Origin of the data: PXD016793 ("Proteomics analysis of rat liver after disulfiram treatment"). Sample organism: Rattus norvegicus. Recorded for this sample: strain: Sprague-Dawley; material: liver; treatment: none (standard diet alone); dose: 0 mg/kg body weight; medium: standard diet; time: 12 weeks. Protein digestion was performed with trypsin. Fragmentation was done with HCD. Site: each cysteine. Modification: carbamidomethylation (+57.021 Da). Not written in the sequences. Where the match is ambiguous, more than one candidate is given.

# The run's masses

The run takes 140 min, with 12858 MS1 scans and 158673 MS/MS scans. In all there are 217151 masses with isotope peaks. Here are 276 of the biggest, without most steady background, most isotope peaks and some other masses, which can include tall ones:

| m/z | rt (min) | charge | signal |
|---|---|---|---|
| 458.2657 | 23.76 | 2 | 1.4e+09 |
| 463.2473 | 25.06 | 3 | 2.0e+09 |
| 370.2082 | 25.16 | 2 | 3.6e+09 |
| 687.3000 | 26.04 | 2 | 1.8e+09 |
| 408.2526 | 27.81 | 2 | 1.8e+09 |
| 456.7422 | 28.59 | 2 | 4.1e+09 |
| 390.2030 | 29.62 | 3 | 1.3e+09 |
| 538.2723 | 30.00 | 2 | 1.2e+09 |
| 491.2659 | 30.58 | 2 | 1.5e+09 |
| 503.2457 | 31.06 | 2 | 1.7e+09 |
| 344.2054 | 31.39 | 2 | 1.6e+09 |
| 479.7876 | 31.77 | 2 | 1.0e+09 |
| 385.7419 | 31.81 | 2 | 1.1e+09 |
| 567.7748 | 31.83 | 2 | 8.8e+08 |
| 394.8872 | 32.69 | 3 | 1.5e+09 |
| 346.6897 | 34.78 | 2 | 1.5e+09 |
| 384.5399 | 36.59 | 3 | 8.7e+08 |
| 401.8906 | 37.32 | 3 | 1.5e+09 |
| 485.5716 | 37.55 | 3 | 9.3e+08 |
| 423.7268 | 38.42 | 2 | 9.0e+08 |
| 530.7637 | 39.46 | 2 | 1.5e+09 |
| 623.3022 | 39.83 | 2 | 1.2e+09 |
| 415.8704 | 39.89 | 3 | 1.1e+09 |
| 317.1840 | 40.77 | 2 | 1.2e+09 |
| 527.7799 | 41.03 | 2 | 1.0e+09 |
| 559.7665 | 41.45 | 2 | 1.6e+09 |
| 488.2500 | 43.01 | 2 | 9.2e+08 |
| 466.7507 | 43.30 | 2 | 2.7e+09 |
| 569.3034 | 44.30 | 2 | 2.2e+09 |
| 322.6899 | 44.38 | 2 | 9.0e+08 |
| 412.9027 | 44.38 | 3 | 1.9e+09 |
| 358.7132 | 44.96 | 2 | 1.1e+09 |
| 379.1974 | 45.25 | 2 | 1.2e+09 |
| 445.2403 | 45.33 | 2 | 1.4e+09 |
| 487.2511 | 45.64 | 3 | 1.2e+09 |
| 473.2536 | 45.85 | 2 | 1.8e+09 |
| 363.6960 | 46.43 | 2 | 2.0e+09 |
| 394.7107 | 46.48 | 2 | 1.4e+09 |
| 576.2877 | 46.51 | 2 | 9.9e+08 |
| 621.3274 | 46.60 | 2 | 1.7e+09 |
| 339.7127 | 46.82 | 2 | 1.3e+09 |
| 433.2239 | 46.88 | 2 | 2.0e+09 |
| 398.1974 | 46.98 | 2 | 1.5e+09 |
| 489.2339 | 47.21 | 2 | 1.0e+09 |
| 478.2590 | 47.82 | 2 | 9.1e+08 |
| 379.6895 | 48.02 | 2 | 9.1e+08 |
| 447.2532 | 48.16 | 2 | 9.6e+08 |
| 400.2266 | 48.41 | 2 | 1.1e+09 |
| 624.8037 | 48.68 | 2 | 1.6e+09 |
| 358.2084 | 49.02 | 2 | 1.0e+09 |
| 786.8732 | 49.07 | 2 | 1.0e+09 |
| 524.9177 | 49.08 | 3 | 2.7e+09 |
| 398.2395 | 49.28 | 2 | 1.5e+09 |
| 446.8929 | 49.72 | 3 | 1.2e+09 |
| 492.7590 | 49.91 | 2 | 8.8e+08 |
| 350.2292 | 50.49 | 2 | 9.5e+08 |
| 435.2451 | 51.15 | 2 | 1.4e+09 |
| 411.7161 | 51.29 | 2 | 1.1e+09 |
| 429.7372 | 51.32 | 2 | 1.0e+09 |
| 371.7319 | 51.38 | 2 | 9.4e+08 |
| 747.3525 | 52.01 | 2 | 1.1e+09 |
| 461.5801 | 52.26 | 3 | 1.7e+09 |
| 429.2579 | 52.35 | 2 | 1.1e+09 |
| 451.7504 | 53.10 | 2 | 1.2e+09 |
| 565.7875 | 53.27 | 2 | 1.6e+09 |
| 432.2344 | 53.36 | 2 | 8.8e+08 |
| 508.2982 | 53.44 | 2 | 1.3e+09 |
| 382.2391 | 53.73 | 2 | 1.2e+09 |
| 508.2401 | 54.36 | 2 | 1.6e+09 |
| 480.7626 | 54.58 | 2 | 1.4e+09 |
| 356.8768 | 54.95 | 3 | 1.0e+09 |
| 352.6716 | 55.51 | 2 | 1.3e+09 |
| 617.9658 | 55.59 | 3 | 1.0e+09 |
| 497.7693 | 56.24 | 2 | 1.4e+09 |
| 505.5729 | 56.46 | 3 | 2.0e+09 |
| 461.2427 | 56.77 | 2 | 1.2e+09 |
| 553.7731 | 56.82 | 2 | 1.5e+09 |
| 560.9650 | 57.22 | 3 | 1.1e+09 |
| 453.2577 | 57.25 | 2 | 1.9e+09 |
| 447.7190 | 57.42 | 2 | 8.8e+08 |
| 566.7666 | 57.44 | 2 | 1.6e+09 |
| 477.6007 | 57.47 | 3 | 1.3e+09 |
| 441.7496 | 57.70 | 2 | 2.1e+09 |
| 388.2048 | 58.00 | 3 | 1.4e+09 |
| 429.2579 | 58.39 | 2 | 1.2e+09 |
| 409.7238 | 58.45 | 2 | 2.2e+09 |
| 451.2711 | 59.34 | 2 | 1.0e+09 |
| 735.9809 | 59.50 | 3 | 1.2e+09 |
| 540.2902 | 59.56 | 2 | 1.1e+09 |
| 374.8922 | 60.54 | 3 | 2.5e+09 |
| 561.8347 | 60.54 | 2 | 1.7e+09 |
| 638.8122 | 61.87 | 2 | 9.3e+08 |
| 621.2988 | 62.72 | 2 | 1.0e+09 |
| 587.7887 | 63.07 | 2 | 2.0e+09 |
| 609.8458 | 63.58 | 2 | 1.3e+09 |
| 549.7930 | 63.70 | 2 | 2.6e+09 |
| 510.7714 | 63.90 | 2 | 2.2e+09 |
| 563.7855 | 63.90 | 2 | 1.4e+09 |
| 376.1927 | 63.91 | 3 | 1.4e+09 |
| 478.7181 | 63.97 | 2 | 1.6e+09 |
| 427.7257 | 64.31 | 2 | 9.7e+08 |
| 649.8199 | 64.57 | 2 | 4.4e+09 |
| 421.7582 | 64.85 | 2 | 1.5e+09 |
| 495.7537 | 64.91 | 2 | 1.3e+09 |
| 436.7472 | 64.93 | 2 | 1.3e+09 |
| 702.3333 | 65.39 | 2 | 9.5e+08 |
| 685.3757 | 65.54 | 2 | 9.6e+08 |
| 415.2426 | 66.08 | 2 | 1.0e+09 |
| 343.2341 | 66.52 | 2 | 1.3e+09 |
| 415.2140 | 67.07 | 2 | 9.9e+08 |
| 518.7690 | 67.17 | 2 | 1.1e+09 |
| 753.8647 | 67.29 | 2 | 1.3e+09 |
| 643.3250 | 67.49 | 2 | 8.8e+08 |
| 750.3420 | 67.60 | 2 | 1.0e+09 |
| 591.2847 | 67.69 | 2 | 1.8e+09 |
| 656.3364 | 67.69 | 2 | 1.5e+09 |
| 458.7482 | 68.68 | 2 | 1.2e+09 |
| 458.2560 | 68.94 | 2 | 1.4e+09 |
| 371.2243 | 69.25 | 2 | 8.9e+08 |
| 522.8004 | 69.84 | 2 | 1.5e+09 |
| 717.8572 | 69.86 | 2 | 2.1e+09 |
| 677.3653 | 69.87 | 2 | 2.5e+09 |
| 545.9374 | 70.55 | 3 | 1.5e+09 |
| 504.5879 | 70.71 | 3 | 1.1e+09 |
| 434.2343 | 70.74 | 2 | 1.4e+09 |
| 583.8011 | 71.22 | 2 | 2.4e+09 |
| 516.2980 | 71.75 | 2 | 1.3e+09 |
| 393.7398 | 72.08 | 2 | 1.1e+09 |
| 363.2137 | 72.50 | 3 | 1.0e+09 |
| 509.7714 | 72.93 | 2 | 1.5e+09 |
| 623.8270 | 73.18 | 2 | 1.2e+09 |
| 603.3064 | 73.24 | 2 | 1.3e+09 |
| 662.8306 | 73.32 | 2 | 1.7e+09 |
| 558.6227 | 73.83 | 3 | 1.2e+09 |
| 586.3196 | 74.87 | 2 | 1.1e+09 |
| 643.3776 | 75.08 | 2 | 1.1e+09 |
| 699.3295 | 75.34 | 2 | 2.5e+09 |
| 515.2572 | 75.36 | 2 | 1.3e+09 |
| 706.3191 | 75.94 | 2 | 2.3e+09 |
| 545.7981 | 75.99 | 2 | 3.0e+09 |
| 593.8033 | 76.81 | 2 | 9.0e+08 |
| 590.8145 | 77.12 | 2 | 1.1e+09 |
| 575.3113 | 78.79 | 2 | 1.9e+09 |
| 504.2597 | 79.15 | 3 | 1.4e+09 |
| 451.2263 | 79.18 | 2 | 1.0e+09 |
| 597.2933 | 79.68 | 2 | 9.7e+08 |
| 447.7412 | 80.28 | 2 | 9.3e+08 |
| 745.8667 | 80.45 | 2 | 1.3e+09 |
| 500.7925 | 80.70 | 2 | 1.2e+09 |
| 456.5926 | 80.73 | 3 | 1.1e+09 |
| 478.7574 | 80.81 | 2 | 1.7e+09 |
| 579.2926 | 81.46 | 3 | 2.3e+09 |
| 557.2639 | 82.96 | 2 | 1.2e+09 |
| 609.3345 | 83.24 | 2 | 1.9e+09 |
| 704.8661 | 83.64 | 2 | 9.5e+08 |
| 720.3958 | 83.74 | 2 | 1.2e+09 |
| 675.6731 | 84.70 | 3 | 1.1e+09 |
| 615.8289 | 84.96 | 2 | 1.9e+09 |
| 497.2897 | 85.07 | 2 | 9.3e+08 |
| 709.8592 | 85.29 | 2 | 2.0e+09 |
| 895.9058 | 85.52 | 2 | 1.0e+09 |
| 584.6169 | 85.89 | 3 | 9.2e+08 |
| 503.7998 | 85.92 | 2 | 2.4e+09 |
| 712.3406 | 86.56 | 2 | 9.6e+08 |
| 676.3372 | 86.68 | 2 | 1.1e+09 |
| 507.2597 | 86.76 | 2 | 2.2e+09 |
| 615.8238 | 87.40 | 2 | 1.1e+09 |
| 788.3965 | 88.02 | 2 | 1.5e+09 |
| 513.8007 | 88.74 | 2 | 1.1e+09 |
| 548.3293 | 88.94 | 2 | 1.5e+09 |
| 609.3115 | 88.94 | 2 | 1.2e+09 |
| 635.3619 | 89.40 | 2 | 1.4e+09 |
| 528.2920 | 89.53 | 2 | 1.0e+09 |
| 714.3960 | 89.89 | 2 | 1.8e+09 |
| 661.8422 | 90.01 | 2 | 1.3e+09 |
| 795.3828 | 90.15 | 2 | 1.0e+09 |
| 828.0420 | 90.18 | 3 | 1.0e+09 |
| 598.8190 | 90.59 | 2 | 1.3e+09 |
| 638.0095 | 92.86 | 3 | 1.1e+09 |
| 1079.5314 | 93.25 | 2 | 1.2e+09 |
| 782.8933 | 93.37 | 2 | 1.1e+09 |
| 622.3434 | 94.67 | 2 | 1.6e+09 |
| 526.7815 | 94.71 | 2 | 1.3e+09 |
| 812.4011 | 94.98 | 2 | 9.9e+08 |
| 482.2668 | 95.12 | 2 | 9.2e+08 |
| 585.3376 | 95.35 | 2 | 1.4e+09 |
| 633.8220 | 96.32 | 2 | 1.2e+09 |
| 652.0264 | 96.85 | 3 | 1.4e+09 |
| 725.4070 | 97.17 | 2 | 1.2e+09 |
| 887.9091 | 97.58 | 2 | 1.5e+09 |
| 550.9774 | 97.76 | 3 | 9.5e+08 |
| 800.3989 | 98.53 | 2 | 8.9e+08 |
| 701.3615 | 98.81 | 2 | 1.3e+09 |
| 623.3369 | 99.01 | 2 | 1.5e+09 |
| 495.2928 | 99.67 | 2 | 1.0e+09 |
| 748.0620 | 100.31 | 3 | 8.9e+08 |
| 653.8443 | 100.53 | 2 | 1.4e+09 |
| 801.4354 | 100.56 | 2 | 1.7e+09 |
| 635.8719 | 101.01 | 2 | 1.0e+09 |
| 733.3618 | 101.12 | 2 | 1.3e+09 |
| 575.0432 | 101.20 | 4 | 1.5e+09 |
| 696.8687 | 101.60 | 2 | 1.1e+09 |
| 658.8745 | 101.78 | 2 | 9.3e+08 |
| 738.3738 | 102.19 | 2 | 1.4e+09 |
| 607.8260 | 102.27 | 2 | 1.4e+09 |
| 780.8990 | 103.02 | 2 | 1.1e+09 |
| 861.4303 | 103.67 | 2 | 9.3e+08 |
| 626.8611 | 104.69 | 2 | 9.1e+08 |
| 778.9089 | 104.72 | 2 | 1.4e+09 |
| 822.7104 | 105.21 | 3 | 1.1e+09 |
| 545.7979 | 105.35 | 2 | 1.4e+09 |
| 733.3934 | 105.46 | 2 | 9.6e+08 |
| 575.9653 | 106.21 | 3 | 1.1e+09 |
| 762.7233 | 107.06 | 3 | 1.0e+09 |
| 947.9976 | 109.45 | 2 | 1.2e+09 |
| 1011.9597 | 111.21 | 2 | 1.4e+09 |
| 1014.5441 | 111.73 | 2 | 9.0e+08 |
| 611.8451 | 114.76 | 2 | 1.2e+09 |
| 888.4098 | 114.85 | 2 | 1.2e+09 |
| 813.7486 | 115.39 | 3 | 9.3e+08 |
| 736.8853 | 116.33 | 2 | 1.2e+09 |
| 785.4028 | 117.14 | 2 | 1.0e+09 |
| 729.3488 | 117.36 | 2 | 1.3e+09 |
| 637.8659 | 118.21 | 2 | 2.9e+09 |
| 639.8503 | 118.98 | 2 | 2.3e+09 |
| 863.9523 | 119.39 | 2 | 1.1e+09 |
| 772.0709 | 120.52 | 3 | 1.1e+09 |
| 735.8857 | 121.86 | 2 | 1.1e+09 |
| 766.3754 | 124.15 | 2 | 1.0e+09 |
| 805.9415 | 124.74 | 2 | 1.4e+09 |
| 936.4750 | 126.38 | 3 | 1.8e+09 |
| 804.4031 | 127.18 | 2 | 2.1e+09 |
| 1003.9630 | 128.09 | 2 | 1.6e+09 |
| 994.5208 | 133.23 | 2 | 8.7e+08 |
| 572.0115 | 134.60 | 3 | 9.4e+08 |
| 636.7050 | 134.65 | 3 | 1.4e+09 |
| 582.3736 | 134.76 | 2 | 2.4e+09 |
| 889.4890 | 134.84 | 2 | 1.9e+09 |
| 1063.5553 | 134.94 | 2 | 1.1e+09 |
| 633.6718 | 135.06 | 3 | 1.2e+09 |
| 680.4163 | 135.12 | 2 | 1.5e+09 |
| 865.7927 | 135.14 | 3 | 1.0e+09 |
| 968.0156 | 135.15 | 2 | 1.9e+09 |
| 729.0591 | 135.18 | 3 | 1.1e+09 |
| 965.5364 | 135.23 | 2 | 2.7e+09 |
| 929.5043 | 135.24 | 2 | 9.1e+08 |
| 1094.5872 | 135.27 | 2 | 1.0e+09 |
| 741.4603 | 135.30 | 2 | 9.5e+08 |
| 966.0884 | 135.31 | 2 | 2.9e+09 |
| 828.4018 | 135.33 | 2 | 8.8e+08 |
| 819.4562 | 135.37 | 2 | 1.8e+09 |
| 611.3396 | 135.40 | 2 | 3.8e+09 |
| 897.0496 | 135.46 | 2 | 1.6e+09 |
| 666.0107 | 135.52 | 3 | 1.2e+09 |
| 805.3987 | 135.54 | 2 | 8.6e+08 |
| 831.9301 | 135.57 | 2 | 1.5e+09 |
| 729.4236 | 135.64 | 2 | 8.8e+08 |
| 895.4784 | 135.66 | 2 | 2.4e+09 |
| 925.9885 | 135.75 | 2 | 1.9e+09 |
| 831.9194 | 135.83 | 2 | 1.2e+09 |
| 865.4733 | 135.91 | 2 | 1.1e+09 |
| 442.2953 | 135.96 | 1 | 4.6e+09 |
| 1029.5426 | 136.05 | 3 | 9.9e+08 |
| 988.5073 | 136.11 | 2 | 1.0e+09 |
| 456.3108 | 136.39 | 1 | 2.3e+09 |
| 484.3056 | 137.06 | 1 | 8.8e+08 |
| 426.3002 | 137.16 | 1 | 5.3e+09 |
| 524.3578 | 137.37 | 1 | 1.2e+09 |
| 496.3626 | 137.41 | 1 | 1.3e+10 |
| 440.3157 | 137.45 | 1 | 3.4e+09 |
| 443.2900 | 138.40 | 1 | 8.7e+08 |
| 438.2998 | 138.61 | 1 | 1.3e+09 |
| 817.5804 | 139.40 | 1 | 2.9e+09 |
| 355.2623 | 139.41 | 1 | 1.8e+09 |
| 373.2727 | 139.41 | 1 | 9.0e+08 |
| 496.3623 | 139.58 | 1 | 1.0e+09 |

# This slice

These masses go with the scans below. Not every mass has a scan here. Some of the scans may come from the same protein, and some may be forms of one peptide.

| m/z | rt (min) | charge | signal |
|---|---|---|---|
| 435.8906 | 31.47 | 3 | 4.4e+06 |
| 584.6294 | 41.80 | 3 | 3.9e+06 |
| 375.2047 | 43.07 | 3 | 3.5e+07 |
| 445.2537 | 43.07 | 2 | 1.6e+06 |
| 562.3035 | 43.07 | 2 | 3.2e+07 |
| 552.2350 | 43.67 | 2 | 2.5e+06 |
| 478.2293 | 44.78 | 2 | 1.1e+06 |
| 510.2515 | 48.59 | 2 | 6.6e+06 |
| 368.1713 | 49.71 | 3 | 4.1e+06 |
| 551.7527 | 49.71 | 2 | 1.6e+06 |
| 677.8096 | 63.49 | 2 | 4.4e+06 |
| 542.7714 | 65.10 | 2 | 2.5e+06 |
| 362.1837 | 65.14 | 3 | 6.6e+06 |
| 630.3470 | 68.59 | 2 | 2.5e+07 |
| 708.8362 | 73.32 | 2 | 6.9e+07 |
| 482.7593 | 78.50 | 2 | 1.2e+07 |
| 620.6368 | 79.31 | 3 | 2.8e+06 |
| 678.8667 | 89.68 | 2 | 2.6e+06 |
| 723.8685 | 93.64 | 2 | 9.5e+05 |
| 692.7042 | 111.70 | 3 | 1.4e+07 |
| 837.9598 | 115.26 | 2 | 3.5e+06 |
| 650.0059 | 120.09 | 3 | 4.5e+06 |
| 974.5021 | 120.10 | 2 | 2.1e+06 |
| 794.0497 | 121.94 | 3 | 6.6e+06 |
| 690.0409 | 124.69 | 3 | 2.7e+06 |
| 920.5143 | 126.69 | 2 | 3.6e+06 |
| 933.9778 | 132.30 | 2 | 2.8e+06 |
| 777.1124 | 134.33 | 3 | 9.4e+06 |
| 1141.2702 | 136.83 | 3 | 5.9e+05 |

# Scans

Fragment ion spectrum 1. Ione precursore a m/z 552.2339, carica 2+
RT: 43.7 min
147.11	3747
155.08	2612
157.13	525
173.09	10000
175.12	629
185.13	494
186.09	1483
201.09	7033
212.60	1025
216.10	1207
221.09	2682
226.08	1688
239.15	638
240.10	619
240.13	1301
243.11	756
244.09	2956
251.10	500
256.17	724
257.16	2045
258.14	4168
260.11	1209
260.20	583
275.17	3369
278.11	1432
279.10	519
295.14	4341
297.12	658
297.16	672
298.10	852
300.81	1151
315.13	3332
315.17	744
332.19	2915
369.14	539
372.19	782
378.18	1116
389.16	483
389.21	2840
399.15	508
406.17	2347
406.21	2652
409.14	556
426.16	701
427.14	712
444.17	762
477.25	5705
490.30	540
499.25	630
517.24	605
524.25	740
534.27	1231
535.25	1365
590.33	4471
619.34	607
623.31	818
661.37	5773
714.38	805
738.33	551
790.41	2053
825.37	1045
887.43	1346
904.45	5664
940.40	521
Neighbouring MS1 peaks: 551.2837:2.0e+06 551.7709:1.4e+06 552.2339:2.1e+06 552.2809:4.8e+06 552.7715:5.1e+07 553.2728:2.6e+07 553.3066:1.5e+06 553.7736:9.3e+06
Peptide call: YDSDVGEYR (good)
What each peak is: y1 at 175.12 | y4 at 524.25 | y5 at 623.31 | y6 at 738.33 | y7 at 825.37 | y8 at 940.40 | b2 at 279.10 | a2 at 251.10
Further peaks fit a co-eluting peptide: AENEALAMQK (2+), giving y1 at 147.11 | b2 at 201.09 | y2 at 275.17 | b3 at 315.13 | y3 at 406.21 | b4 at 444.17 | y4 at 477.25 | y5 at 590.33 | y6 at 661.37 | y7 at 790.41 | y8 at 904.45

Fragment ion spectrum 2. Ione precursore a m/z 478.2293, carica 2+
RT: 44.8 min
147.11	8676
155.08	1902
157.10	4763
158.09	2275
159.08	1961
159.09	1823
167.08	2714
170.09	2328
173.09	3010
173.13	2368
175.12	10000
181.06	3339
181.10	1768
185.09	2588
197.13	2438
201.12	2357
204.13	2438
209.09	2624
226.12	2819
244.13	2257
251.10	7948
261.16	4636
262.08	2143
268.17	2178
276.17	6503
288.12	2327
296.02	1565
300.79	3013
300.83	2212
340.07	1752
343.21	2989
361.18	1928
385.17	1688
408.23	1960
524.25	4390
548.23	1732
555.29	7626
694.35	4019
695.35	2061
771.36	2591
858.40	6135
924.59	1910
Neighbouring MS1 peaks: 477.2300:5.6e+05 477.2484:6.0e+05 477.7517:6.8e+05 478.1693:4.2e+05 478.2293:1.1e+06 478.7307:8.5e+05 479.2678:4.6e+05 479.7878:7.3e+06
Peptide call: PSAEYFNK (firm)
What each peak is: y1 at 147.11 | y2 at 261.16 | y3 at 408.23 | y6 at 771.36 | y7 at 858.40 | b2 at 185.09 | b4 at 385.17 | b5 at 548.23 | y2-NH3 at 244.13 | b2-H2O at 167.08 | a2 at 157.10 | internal SAE at 288.12

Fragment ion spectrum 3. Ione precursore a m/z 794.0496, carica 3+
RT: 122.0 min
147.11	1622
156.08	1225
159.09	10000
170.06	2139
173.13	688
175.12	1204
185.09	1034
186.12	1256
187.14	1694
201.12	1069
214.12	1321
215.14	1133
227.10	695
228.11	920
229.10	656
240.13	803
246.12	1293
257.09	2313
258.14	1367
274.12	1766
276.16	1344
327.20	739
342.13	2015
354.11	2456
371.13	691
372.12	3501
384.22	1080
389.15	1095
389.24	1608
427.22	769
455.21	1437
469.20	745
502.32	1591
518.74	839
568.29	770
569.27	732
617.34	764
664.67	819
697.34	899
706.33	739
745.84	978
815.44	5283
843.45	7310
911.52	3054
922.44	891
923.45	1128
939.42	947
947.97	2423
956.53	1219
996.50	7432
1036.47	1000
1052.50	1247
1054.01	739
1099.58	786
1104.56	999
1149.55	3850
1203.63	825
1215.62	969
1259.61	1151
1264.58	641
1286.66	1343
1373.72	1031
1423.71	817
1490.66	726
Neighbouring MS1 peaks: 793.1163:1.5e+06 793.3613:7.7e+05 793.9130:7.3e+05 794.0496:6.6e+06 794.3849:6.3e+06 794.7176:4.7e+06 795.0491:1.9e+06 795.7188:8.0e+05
Peptide call: WSDPPTCLHACVIPEDILEK (firm)
What each peak is: y1 at 147.11 | y2 at 276.16 | y3 at 389.24 | y4 at 502.32 | y5 at 617.34 | y7 at 843.45 | y8 at 956.53 | y10 at 1215.62 | y11 at 1286.66 | y12 at 1423.71 | y16²⁺ at 947.97 | y17²⁺ at 996.50 | y17³⁺ at 664.67 | y18²⁺ at 1054.01 | b2 at 274.12 | b3 at 389.15 | y2-H2O at 258.14 | b3-H2O at 371.13 | a2 at 246.12 | internal PE at 227.10 | internal PED at 342.13 | internal IPED at 455.21 | internal PEDIL at 568.29 | internal PPTCL at 569.27 | internal PEDILE at 697.34 | internal PPTCLH at 706.33 | imm W at 159.09

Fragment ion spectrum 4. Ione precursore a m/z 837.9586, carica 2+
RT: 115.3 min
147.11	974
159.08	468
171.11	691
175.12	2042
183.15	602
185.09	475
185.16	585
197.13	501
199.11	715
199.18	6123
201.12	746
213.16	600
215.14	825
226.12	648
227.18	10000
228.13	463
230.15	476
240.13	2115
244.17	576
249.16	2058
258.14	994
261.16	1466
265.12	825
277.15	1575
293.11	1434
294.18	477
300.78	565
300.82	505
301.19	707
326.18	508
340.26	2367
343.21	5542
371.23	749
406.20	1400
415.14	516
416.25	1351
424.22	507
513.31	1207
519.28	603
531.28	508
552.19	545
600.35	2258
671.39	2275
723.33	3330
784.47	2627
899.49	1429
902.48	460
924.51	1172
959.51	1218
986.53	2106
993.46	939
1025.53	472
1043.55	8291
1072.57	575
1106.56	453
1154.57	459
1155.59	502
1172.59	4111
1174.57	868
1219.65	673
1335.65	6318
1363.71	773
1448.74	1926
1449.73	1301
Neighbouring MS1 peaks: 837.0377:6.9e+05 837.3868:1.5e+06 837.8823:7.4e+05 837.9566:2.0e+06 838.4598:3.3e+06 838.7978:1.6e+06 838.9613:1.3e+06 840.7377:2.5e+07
Peptide call: LLIYEGSN[Deamidated]LASGIPAR (firm)
What each peak is: y1 at 175.12 | y3 at 343.21 | y5 at 513.31 | y6 at 600.35 | y7 at 671.39 | y8 at 784.47 | y9 at 899.49 | y10 at 986.53 | y11 at 1043.55 | y12 at 1172.59 | y13 at 1335.65 | y14 at 1448.74 | b2 at 227.18 | b3 at 340.26 | y3-NH3 at 326.18 | y11-H2O at 1025.53 | y12-H2O at 1154.57 | a2 at 199.18 | internal AS at 159.08 | internal GI at 171.11 | internal SGI-H2O at 240.13 | internal IY-CO at 249.16 | internal SGI at 258.14 | internal YE-CO at 265.12 | internal IY at 277.15 | internal YE at 293.11 | internal IYE at 406.20 | internal LIYE at 519.28 | y12-H2O isotope at 1155.59

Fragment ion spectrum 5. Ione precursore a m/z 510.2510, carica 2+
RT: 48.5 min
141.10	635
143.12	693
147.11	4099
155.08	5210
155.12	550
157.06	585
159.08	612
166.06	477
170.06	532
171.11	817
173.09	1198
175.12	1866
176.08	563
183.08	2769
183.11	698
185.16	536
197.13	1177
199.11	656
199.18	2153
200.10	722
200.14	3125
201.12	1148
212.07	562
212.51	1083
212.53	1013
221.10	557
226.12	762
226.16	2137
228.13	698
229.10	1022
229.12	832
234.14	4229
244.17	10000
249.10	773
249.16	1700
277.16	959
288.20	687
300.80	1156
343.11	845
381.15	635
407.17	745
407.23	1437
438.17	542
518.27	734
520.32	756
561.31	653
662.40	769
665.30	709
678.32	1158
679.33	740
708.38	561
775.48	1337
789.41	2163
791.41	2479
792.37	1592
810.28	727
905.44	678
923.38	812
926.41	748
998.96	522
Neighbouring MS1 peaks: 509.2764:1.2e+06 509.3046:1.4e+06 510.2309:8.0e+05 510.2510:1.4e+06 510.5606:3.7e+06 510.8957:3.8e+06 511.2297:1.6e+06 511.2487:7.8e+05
Peptide call: NNICTEIR (good)
What each peak is: y1 at 175.12 | y2 at 288.20 | y5 at 678.32 | y6 at 791.41 | y7 at 905.44 | b2 at 229.10 | b2-NH3 at 212.07

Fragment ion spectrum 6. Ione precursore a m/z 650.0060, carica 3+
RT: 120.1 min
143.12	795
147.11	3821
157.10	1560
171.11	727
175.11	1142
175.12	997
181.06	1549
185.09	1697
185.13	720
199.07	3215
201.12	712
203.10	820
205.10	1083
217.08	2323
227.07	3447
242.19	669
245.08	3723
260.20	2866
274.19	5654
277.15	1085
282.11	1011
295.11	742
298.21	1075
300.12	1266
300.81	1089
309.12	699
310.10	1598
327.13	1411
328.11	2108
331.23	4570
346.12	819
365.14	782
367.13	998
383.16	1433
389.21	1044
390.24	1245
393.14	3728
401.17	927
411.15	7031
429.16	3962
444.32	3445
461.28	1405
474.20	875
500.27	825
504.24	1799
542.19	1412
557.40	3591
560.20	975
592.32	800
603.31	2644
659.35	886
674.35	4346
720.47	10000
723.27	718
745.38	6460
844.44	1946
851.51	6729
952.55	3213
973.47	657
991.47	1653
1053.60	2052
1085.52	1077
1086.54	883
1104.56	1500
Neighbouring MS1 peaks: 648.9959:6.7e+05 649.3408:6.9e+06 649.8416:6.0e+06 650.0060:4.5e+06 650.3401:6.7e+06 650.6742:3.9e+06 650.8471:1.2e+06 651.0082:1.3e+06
Peptide call: ESQFLKEELVAAVDDVR (firm)
What each peak is: y1 at 175.12 | y2 at 274.19 | y3 at 389.21 | y4 at 504.24 | y5 at 603.31 | y6 at 674.35 | y7 at 745.38 | y8 at 844.44 | b2 at 217.08 | b8 at 991.47 | b9 at 1104.56 | b2-H2O at 199.07 | b3-H2O at 327.13 | b3-NH3 at 328.11 | b4-H2O at 474.20 | b8-H2O at 973.47 | b9-H2O at 1086.54 | internal AVDD at 401.17 | internal LKEE at 500.27
Further peaks fit a co-eluting peptide: EDTTMYLLALK (2+), giving y1 at 147.11 | b2 at 245.08 | y2 at 260.20 | y3 at 331.23 | b3 at 346.12 | y4 at 444.32 | y5 at 557.40 | y6 at 720.47 | y7 at 851.51 | y8 at 952.55 | y9 at 1053.60

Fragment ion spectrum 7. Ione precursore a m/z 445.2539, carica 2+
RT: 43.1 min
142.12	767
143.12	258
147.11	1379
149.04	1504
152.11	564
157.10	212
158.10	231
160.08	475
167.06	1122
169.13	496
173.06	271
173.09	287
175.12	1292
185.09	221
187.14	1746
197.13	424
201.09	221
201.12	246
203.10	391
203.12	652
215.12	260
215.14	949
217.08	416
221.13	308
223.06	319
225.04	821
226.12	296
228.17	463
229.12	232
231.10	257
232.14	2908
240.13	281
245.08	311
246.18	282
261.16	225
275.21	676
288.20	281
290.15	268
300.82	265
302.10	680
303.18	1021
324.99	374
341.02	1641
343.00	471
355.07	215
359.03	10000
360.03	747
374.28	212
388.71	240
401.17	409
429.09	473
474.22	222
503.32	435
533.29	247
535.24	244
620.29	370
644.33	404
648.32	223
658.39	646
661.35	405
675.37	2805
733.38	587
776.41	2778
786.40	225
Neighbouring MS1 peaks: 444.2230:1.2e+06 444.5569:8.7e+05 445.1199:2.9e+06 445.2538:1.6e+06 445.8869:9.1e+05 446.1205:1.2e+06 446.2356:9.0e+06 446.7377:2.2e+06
Peptide call: LTGDEVKK (firm)
What each peak is: y1 at 147.11 | y2 at 275.21 | y3 at 374.28 | y4 at 503.32 | y6 at 675.37 | y7 at 776.41 | y7²⁺ at 388.71 | b2 at 215.14 | b2-H2O at 197.13 | a2 at 187.14 | internal GDE at 302.10 | internal GDEV at 401.17

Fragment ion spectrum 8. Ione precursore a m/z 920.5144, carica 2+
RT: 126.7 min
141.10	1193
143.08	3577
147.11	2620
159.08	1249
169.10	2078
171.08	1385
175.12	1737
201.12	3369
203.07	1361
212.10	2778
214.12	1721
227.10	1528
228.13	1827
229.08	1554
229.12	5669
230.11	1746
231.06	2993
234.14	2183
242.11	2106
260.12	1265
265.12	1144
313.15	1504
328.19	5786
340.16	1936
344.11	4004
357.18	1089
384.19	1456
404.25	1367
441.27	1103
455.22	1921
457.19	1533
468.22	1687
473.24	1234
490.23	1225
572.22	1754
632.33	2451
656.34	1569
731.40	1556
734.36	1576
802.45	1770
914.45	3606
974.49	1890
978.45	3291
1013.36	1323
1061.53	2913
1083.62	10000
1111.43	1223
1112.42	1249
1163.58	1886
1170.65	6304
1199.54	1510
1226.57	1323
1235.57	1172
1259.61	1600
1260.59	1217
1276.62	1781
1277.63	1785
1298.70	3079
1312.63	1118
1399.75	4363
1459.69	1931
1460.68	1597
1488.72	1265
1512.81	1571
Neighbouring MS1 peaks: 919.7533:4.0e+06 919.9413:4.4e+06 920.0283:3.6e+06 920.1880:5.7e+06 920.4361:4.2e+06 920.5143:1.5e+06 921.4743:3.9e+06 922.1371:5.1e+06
Peptide call: DIVLTQSPALAVSLEQR (firm)
What each peak is: y1 at 175.12 | y5 at 632.33 | y6 at 731.40 | y7 at 802.45 | y10 at 1083.62 | y11 at 1170.65 | y12 at 1298.70 | y13 at 1399.75 | y14 at 1512.81 | b2 at 229.12 | b3 at 328.19 | b4 at 441.27 | a2 at 201.12 | internal QSP at 313.15 | internal QSPA at 384.19

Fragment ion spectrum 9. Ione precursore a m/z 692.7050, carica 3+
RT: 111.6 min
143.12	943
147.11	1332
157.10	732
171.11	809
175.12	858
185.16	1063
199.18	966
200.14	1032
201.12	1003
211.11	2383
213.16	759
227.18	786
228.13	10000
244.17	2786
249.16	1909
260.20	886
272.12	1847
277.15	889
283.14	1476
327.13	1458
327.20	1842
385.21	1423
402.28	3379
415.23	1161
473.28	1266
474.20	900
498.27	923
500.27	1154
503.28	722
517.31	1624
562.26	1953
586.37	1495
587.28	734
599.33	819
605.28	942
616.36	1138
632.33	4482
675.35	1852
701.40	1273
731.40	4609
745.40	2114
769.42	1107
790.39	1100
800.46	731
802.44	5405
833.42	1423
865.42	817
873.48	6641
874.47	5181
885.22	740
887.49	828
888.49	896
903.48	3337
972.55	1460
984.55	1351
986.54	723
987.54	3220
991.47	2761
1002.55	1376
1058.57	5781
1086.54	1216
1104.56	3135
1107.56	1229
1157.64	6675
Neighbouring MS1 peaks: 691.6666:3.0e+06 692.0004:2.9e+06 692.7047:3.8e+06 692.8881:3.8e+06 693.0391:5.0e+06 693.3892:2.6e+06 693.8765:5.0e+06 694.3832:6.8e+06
Relative to scan 6, the neutral mass is about 128.10 Da heavier. The peaks in common include that scan's b8 and b9. Moved by the same mass: that scan's y2 to 402.28 (y3 here), y3 to 517.31 (y4 here), y4 to 632.33 (y5 here), y5 to 731.40 (y6 here), y6 to 802.44 (y7 here).
Peptide call: ESQFLKEELVAAVDDVRK (firm)
What each peak is: y1 at 147.11 | y3 at 402.28 | y4 at 517.31 | y5 at 632.33 | y6 at 731.40 | y7 at 802.44 | y8 at 873.48 | y9 at 972.55 | b8 at 991.47 | b9 at 1104.56 | y11-NH3²⁺ at 599.33 | b3-H2O at 327.13 | b4-H2O at 474.20 | b5-H2O at 587.28 | b9-H2O at 1086.54 | internal LKEE at 500.27
Further peaks fit a co-eluting peptide: VQVALEELQDLK (2+), giving b2 at 228.13 | y2 at 260.20 | b3 at 327.20 | y4 at 503.28 | y5 at 616.36 | y8 at 987.54 | y9 at 1058.57 | y10 at 1157.64

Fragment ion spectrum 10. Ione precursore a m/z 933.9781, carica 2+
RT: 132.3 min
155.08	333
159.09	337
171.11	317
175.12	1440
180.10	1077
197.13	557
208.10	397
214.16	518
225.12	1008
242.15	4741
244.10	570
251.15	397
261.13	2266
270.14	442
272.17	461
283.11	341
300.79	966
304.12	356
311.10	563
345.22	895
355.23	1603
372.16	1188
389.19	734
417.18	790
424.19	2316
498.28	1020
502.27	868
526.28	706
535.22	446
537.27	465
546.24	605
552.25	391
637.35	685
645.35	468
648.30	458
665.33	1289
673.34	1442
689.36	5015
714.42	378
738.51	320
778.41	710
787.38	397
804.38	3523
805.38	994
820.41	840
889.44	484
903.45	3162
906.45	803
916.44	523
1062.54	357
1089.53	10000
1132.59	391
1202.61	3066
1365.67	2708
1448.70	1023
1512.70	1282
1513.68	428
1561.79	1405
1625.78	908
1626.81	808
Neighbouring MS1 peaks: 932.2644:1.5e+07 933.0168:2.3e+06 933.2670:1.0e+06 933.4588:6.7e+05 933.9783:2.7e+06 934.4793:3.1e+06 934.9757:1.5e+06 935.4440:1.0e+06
Peptide call: IQLM[Oxidation]YIWVDGTGEGLR (firm)
What each peak is: y1 at 175.12 | y3 at 345.22 | y7 at 689.36 | y8 at 804.38 | y9 at 903.45 | y10 at 1089.53 | y11 at 1202.61 | y12 at 1365.67 | y13 at 1512.70 | y14 at 1625.78 | b2 at 242.15 | b3 at 355.23 | b4 at 502.27 | b5 at 665.33 | b6 at 778.41 | y14-CH4SO at 1561.79 | b2-NH3 at 225.12 | b5-NH3 at 648.30 | b6-CH4SO at 714.42 | a2 at 214.16 | internal GL at 171.11 | internal LM[Oxidation] at 261.13 | internal M[Oxidation]Y-CO at 283.11 | internal M[Oxidation]Y at 311.10 | internal QLM[Oxidation] at 389.19 | internal LM[Oxidation]Y at 424.19 | internal LM[Oxidation]YI at 537.27 | internal QLM[Oxidation]Y at 552.25 | imm W at 159.09

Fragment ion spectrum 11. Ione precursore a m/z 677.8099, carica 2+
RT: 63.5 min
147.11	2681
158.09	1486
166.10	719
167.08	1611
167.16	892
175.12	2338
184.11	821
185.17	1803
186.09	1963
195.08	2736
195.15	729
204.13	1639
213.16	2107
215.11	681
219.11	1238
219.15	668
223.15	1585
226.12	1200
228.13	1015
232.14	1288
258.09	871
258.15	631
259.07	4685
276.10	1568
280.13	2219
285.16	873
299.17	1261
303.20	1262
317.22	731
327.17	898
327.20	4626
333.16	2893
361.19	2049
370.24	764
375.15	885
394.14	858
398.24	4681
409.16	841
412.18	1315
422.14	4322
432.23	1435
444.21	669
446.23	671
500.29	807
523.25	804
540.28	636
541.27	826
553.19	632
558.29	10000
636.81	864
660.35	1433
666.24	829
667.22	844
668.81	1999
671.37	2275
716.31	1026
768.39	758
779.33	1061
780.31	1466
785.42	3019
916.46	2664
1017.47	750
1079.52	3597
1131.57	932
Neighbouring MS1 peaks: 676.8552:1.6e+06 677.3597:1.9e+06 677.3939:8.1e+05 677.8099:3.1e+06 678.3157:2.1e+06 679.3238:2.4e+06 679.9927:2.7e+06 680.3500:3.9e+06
Peptide call: QM[Oxidation]YMNLPQGEK (firm)
What each peak is: y1 at 147.11 | y5 at 558.29 | y6 at 671.37 | y7 at 785.42 | y8 at 916.46 | y9 at 1079.52 | b2 at 276.10 | y2-H2O at 258.15 | y4-NH3 at 444.21 | y5-H2O at 540.28 | y7-NH3 at 768.39 | b2-H2O at 258.09 | b2-NH3 at 259.07 | b3-NH3 at 422.14 | b5-H2O at 666.24 | b5-NH3 at 667.22 | b6-NH3 at 780.31 | prec-H2O²⁺ at 668.81 | internal QG-CO at 158.09 | internal QG at 186.09 | internal PQ at 226.12 | internal NL at 228.13 | internal YMN at 409.16 | internal PQGE at 412.18

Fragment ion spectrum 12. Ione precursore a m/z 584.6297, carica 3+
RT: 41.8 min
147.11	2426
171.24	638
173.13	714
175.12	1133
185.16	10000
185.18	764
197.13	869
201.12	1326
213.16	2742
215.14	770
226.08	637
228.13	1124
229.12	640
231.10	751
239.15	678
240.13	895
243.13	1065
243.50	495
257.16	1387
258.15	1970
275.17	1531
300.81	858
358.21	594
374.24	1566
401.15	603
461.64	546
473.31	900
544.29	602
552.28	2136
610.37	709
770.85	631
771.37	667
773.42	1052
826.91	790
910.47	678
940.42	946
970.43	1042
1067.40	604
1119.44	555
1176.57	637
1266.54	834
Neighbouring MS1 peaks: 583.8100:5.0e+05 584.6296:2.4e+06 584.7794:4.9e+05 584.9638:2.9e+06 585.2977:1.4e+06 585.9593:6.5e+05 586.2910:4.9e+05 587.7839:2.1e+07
Peptide call: VLEENQEHYHVVQK (firm)
What each peak is: y1 at 147.11 | y2 at 275.17 | y3 at 374.24 | y4 at 473.31 | y5 at 610.37 | y6 at 773.42 | y13²⁺ at 826.91 | b2 at 213.16 | y2-H2O at 257.16 | y2-NH3 at 258.15 | a2 at 185.16 | internal LE-CO at 215.14 | internal VQ at 228.13 | internal LE at 243.13

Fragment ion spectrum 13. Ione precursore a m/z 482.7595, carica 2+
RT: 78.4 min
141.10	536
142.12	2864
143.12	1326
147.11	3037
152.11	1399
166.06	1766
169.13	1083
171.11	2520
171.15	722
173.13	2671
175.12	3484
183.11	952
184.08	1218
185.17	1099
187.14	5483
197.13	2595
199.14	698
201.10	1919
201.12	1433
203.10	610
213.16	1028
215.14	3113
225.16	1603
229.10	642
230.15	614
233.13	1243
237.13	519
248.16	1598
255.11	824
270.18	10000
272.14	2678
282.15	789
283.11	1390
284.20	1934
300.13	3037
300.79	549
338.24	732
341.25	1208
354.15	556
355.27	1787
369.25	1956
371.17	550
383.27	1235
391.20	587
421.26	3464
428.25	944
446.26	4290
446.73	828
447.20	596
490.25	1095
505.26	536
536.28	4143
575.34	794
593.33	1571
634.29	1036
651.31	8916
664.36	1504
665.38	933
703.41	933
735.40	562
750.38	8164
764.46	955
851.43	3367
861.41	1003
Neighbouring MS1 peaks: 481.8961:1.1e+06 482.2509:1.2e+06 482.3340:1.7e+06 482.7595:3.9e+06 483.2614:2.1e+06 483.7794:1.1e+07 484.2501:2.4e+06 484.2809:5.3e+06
Peptide call: no peptide assigned

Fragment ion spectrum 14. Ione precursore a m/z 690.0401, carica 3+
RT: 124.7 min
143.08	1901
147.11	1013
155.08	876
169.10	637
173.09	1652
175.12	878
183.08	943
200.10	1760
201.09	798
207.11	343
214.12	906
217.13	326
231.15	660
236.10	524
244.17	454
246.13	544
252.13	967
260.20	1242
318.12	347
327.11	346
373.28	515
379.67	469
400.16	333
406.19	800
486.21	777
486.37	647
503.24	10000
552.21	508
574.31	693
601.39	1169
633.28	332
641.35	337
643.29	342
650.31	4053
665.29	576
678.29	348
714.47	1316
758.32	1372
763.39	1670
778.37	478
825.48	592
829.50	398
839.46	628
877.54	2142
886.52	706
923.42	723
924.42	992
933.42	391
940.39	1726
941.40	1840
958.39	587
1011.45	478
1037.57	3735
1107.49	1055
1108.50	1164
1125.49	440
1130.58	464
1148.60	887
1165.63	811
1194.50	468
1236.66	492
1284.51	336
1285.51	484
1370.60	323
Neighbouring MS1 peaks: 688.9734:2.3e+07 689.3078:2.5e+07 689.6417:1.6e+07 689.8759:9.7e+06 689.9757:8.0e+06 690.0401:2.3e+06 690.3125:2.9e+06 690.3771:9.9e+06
Peptide call: LVHQYIALGSFSEYTVLK (good)
What each peak is: y1 at 147.11 | y2 at 260.20 | y7 at 839.46 | y10 at 1130.58 | b5 at 641.35 | b7 at 825.48
Further peaks fit a co-eluting peptide: EAPFNHFDPSCLFPACR (3+), giving y1 at 175.12 | b2 at 201.09 | y3 at 406.19 | y4 at 503.24 | y5 at 650.31 | y6 at 763.39

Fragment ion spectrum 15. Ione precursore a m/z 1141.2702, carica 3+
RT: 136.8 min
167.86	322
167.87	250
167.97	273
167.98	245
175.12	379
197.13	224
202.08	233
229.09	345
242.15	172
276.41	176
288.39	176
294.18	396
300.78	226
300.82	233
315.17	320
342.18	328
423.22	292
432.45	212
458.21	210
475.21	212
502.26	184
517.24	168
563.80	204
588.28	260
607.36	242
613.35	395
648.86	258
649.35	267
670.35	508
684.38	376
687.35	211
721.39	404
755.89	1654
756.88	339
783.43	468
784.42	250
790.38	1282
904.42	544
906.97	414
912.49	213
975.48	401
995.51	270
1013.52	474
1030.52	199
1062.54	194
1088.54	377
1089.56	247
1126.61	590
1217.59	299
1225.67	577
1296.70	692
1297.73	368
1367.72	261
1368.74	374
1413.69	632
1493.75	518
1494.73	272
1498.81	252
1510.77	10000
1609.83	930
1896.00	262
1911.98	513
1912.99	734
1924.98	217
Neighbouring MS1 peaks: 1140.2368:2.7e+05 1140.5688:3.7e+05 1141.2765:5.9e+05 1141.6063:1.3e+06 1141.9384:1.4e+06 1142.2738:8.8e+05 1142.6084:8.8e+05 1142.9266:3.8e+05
Peptide call: NNLKEAIETIVAAMSNLVPPVELANPENQFR (firm)
What each peak is: y1 at 175.12 | y6 at 790.38 | y7 at 904.42 | y8 at 975.48 | y9 at 1088.54 | y10 at 1217.59 | y12 at 1413.69 | y13 at 1510.77 | y13²⁺ at 755.89 | y14 at 1609.83 | b2 at 229.09 | b3 at 342.18 | b6 at 670.35 | b7 at 783.43 | b8 at 912.49 | b9 at 1013.52 | b10 at 1126.61 | b10²⁺ at 563.80 | b11 at 1225.67 | b11²⁺ at 613.35 | b12 at 1296.70 | b12²⁺ at 648.86 | b13²⁺ at 684.38 | b14 at 1498.81 | b17²⁺ at 906.97 | y13-NH3 at 1493.75 | y25-H2O²⁺ at 1367.72 | b9-H2O at 995.51 | b15-H2O²⁺ at 784.42 | internal VP at 197.13 | internal SN at 202.08 | internal VAA at 242.15 | internal VPP at 294.18 | internal SNL at 315.17 | internal PPVE at 423.22

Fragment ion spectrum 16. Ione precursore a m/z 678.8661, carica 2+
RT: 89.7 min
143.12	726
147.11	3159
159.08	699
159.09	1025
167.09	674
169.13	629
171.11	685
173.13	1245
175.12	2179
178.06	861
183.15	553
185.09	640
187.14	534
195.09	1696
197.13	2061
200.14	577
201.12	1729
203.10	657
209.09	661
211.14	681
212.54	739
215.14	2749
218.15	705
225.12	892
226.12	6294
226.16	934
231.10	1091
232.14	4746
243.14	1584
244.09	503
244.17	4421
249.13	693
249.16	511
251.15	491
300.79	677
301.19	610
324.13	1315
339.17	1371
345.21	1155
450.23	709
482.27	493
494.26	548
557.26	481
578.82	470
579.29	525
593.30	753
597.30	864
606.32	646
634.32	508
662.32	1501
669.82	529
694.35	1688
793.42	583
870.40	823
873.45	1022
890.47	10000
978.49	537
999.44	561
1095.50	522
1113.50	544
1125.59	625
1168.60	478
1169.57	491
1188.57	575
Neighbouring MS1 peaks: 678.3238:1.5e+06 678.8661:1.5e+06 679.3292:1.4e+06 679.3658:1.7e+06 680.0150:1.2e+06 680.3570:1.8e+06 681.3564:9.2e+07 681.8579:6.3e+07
Peptide call: [Gln->pyro-Glu]-QLNKPVTFVDGR (firm)
What each peak is: y1 at 175.12 | y2 at 232.14 | y5 at 593.30 | y6 at 694.35 | y7 at 793.42 | y8 at 890.47 | b2 at 225.12 | b3 at 339.17 | b10 at 1125.59 | y8-NH3 at 873.45 | b4-NH3 at 450.23 | a2 at 197.13

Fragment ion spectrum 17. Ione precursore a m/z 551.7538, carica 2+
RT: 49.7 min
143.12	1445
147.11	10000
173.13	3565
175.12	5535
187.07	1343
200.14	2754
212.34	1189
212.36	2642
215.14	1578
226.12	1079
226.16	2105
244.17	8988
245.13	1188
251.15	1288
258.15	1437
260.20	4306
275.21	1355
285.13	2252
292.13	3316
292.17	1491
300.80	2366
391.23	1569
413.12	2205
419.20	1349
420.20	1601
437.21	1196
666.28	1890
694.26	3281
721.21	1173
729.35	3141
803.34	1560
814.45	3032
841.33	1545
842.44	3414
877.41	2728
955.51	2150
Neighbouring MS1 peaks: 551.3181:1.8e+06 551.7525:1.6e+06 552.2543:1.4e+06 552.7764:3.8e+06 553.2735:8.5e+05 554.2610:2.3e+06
Peptide call: EGIHCDFPK (firm)
What each peak is: y1 at 147.11 | y2 at 244.17 | y3 at 391.23 | y5 at 666.28 | y6 at 803.34 | b2 at 187.07 | b4 at 437.21 | b4-H2O at 419.20 | b6-H2O at 694.26 | b7-H2O at 841.33

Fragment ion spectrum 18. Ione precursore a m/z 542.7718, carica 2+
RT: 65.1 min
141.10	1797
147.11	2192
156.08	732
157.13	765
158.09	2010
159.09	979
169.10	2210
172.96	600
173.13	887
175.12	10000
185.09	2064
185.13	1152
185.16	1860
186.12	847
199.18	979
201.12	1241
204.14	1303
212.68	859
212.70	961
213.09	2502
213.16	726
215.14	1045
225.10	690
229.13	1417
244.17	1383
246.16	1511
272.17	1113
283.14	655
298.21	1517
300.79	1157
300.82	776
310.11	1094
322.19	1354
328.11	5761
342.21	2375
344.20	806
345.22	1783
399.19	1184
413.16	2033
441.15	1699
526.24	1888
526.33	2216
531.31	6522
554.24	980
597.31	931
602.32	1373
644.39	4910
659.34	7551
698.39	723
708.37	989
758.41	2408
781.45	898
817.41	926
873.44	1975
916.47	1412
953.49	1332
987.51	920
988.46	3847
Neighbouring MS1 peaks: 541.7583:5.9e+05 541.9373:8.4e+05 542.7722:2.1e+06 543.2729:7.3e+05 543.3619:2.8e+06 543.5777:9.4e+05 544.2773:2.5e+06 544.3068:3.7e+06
Peptide call: MGDHLWVAR (firm)
What each peak is: y1 at 175.12 | y2 at 246.16 | y3 at 345.22 | y4 at 531.31 | y5 at 644.39 | y6 at 781.45 | y8 at 953.49 | b4 at 441.15 | b5 at 554.24 | y1-NH3 at 158.09 | y2-NH3 at 229.13 | a4 at 413.16 | a5 at 526.24 | internal GDH at 310.11 | imm W at 159.09

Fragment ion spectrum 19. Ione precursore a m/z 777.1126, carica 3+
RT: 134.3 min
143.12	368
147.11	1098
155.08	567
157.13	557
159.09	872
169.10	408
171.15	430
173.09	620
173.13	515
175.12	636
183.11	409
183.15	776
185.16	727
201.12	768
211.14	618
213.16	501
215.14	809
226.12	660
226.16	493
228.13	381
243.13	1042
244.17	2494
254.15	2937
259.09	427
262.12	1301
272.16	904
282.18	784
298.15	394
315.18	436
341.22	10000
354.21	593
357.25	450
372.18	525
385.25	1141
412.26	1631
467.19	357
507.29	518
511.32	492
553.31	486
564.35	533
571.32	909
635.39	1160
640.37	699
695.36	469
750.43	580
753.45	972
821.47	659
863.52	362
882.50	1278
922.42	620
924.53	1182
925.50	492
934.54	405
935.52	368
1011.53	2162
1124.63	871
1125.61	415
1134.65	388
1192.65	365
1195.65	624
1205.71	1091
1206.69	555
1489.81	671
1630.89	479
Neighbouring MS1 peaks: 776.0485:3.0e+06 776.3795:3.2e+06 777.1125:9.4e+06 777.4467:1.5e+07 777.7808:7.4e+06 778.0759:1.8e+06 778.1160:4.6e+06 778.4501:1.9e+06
Peptide call: ATVLWKPGAPLAIEEIEVAPPK (firm)
What each peak is: y1 at 147.11 | y2 at 244.17 | y3 at 341.22 | y4 at 412.26 | y6 at 640.37 | y7 at 753.45 | y8 at 882.50 | y9 at 1011.53 | y10 at 1124.63 | y11 at 1195.65 | y16 at 1630.89 | b2 at 173.09 | b3 at 272.16 | b4 at 385.25 | b5 at 571.32 | b9 at 924.53 | b12 at 1205.71 | y2-H2O at 226.16 | b2-H2O at 155.08 | b3-H2O at 254.15 | b5-H2O at 553.31 | a4 at 357.25 | internal AP at 169.10 | internal TV-CO at 173.13 | internal TV-H2O at 183.11 | internal PL-CO at 183.15 | internal VL-CO at 185.16 | internal TV at 201.12 | internal PL at 211.14 | internal VL at 213.16 | internal IE-CO at 215.14 | internal PGA at 226.12 | internal IE at 243.13 | internal EE at 259.09 | internal APL at 282.18 | internal WK at 315.18 | internal KPGA at 354.21 | internal IEE at 372.18 | internal PGAPLA at 507.29 | imm W at 159.09

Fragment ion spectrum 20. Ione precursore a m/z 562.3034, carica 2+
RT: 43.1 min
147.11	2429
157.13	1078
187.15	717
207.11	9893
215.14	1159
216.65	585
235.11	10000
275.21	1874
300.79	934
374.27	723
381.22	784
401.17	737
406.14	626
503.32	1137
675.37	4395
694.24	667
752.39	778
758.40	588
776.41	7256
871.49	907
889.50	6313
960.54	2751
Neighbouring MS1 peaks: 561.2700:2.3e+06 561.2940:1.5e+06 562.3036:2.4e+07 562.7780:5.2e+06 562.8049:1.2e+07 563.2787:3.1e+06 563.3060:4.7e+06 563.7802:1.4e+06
Compared with scan 7, the neutral mass is about 234.10 Da heavier. The two peak together, so the shorter may have broken off the longer in the ion source. The peaks in common include that scan's y1, y2, y3, y4, y6 and y7.
Peptide call: YALTGDEVKK (firm)
What each peak is: y1 at 147.11 | y2 at 275.21 | y3 at 374.27 | y4 at 503.32 | y6 at 675.37 | y7 at 776.41 | y8 at 889.50 | y9 at 960.54 | b2 at 235.11 | y7-H2O at 758.40 | y8-H2O at 871.49 | a2 at 207.11 | internal LT-CO at 187.15 | internal LT at 215.14 | internal GDEV at 401.17

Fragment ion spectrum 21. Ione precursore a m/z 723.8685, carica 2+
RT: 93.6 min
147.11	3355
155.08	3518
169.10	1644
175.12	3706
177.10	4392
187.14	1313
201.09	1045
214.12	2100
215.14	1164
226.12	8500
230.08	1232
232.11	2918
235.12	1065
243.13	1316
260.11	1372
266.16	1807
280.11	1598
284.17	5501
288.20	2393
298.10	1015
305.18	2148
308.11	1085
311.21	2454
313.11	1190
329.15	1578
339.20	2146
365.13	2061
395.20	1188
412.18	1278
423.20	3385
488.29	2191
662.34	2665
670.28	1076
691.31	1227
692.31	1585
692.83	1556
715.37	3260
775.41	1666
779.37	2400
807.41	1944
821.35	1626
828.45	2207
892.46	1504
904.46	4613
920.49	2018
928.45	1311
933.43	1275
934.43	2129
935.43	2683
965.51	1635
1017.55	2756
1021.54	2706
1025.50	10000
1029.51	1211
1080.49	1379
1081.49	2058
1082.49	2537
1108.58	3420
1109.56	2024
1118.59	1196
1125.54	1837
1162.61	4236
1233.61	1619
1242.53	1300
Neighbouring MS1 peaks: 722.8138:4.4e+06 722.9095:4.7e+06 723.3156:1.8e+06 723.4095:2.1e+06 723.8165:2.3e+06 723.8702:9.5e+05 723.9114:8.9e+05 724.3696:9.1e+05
Peptide call: VNDTIQ[Deamidated]IDLETGK (firm)
What each peak is: y1 at 147.11 | y3 at 305.18 | y6 at 662.34 | y8 at 904.46 | y9 at 1017.55 | y10 at 1118.59 | y11 at 1233.61 | b2 at 214.12 | b3 at 329.15 | b4-H2O at 412.18 | b10-NH3 at 1125.54

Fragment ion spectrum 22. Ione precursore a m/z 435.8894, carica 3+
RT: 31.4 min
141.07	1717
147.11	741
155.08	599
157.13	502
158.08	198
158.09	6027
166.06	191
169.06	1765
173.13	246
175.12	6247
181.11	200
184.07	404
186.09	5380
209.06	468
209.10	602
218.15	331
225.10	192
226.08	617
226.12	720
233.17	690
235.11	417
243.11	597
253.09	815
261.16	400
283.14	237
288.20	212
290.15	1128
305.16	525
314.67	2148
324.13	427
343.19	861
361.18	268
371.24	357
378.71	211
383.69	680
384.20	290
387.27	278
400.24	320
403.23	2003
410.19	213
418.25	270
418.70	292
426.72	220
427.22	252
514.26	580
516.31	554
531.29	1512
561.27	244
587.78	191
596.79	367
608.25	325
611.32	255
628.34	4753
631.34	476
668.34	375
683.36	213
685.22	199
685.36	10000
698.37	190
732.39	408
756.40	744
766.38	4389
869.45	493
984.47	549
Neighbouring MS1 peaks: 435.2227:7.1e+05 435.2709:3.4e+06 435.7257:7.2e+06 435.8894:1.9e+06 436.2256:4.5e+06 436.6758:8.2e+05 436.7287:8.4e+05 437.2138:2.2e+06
Peptide call: IAHDHTDEVIR (firm)
What each peak is: y1 at 175.12 | y2 at 288.20 | y3 at 387.27 | y4 at 516.31 | y5 at 631.34 | y6 at 732.39 | y7 at 869.45 | y8 at 984.47 | y9²⁺ at 561.27 | y10²⁺ at 596.79 | y1-NH3 at 158.09 | y7-NH3²⁺ at 426.72 | y10-H2O²⁺ at 587.78 | a2 at 157.13 | internal AHD at 324.13

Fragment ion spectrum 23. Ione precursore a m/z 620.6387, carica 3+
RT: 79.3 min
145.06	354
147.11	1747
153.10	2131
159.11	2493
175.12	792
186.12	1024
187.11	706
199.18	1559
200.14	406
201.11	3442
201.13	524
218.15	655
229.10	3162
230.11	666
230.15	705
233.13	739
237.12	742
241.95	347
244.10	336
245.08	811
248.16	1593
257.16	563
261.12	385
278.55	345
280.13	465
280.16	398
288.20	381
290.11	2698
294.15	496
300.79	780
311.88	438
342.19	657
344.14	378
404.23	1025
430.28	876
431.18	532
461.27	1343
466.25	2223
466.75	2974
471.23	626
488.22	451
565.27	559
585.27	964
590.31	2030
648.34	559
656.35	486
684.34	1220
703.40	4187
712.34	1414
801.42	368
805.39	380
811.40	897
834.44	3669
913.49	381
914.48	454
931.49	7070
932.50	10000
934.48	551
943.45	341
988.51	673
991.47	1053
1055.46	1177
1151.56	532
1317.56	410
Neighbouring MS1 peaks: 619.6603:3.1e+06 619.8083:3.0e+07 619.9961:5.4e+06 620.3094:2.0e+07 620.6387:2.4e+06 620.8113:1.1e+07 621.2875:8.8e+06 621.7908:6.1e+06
Peptide call: none found
Several fragments fit a peptide of similar m/z: GSYPMIENVTK (2+), giving b2 at 145.06 | y1 at 147.11 | y2 at 248.16 | y4 at 461.27 | y5 at 590.31 | y6 at 703.40 | y7 at 834.44 | y8 at 931.49

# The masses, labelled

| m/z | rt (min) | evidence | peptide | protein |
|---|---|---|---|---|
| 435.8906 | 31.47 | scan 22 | IAHDHTDEVIR | Cyp4b1 |
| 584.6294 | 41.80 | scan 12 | VLEENQEHYHVVQK | Nup107 |
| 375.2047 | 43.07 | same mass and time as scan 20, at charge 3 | YALTGDEVKK | Rps4x |
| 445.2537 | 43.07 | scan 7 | LTGDEVKK | Rps4x |
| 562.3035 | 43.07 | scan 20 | YALTGDEVKK | Rps4x |
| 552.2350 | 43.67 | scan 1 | YDSDVGEYR | RT1-Bb |
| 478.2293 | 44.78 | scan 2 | PSAEYFNK | RT1-Bb |
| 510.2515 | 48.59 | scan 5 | NNICTEIR | Adh6 |
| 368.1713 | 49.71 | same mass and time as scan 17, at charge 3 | EGIHCDFPK | Cfhr1 |
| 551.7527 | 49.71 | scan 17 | EGIHCDFPK | Cfhr1 |
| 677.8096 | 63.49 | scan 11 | QM[Oxidation]YMNLPQGEK | Glul |
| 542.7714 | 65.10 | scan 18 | MGDHLWVAR | Glul |
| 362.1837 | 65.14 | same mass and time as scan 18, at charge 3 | MGDHLWVAR | Glul |
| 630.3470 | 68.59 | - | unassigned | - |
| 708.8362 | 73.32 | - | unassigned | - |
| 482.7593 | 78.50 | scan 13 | unassigned | - |
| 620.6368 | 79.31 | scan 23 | unassigned | - |
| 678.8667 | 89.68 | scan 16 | [Gln->pyro-Glu]-QLNKPVTFVDGR | Cyp4b1 |
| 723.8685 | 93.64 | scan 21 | VNDTIQ[Deamidated]IDLETGK | Rps4x |
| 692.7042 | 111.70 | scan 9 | ESQFLKEELVAAVDDVRK | Ctnna1 |
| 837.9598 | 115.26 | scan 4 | LLIYEGSN[Deamidated]LASGIPAR | Igkvl11 |
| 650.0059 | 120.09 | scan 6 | ESQFLKEELVAAVDDVR | Ctnna1 |
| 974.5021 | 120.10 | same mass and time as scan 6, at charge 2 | ESQFLKEELVAAVDDVR | Ctnna1 |
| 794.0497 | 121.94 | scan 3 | WSDPPTCLHACVIPEDILEK | Cfhr1 |
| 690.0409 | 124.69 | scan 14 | LVHQYIALGSFSEYTVLK | Adh6 |
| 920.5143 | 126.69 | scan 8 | DIVLTQSPALAVSLEQR | Igkvl11 |
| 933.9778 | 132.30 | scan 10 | IQLM[Oxidation]YIWVDGTGEGLR | Glul |
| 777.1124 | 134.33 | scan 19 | ATVLWKPGAPLAIEEIEVAPPK | Adh6 |
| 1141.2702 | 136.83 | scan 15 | NNLKEAIETIVAAMSNLVPPVELANPENQFR | Gnas |

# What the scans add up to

- Scans 1 and 2: 2 peptides of Rano class II histocompatibility antigen, B-1 beta chain (RT1-Bb, P29826). These scans cover residues 67-75 and 83-90 of its 263 residues.
- Scans 3 and 17: 2 peptides of Complement factor H-related 1 (Cfhr1, F7ESI5). These scans cover residues 42-50 and 220-239 of its 292 residues.
- Scans 4 and 8: 2 peptides of Immunoglobulin kappa variable like 14 (Igkvl11, F1LUS1). These scans cover residues 1-17 and 49-64 of its 104 residues.
- Scans 5, 14 and 19: 3 peptides of Alcohol dehydrogenase 6 (Adh6, Q5XI95). These scans cover residues 12-33, 110-117 and 137-154 of its 376 residues.
- Scans 6 and 9: 2 peptides of Catenin alpha-1 (Ctnna1, Q5U302). These scans cover residues 96-113 of its 922 residues.
- Scans 7, 20 and 21: 3 peptides of Small ribosomal subunit protein eS4 (Rps4x, P62703). These scans cover residues 54-63 and 156-168 of its 263 residues.
- Scans 10, 11 and 18: 3 peptides of Glutamine synthetase (Glul, P09606). These scans cover residues 15-41 and 214-222 of its 373 residues.
- Scans 16 and 22: 2 peptides of Cytochrome P450 4B1 (Cyp4b1, P15129). These scans cover residues 252-262 and 386-397 of its 511 residues.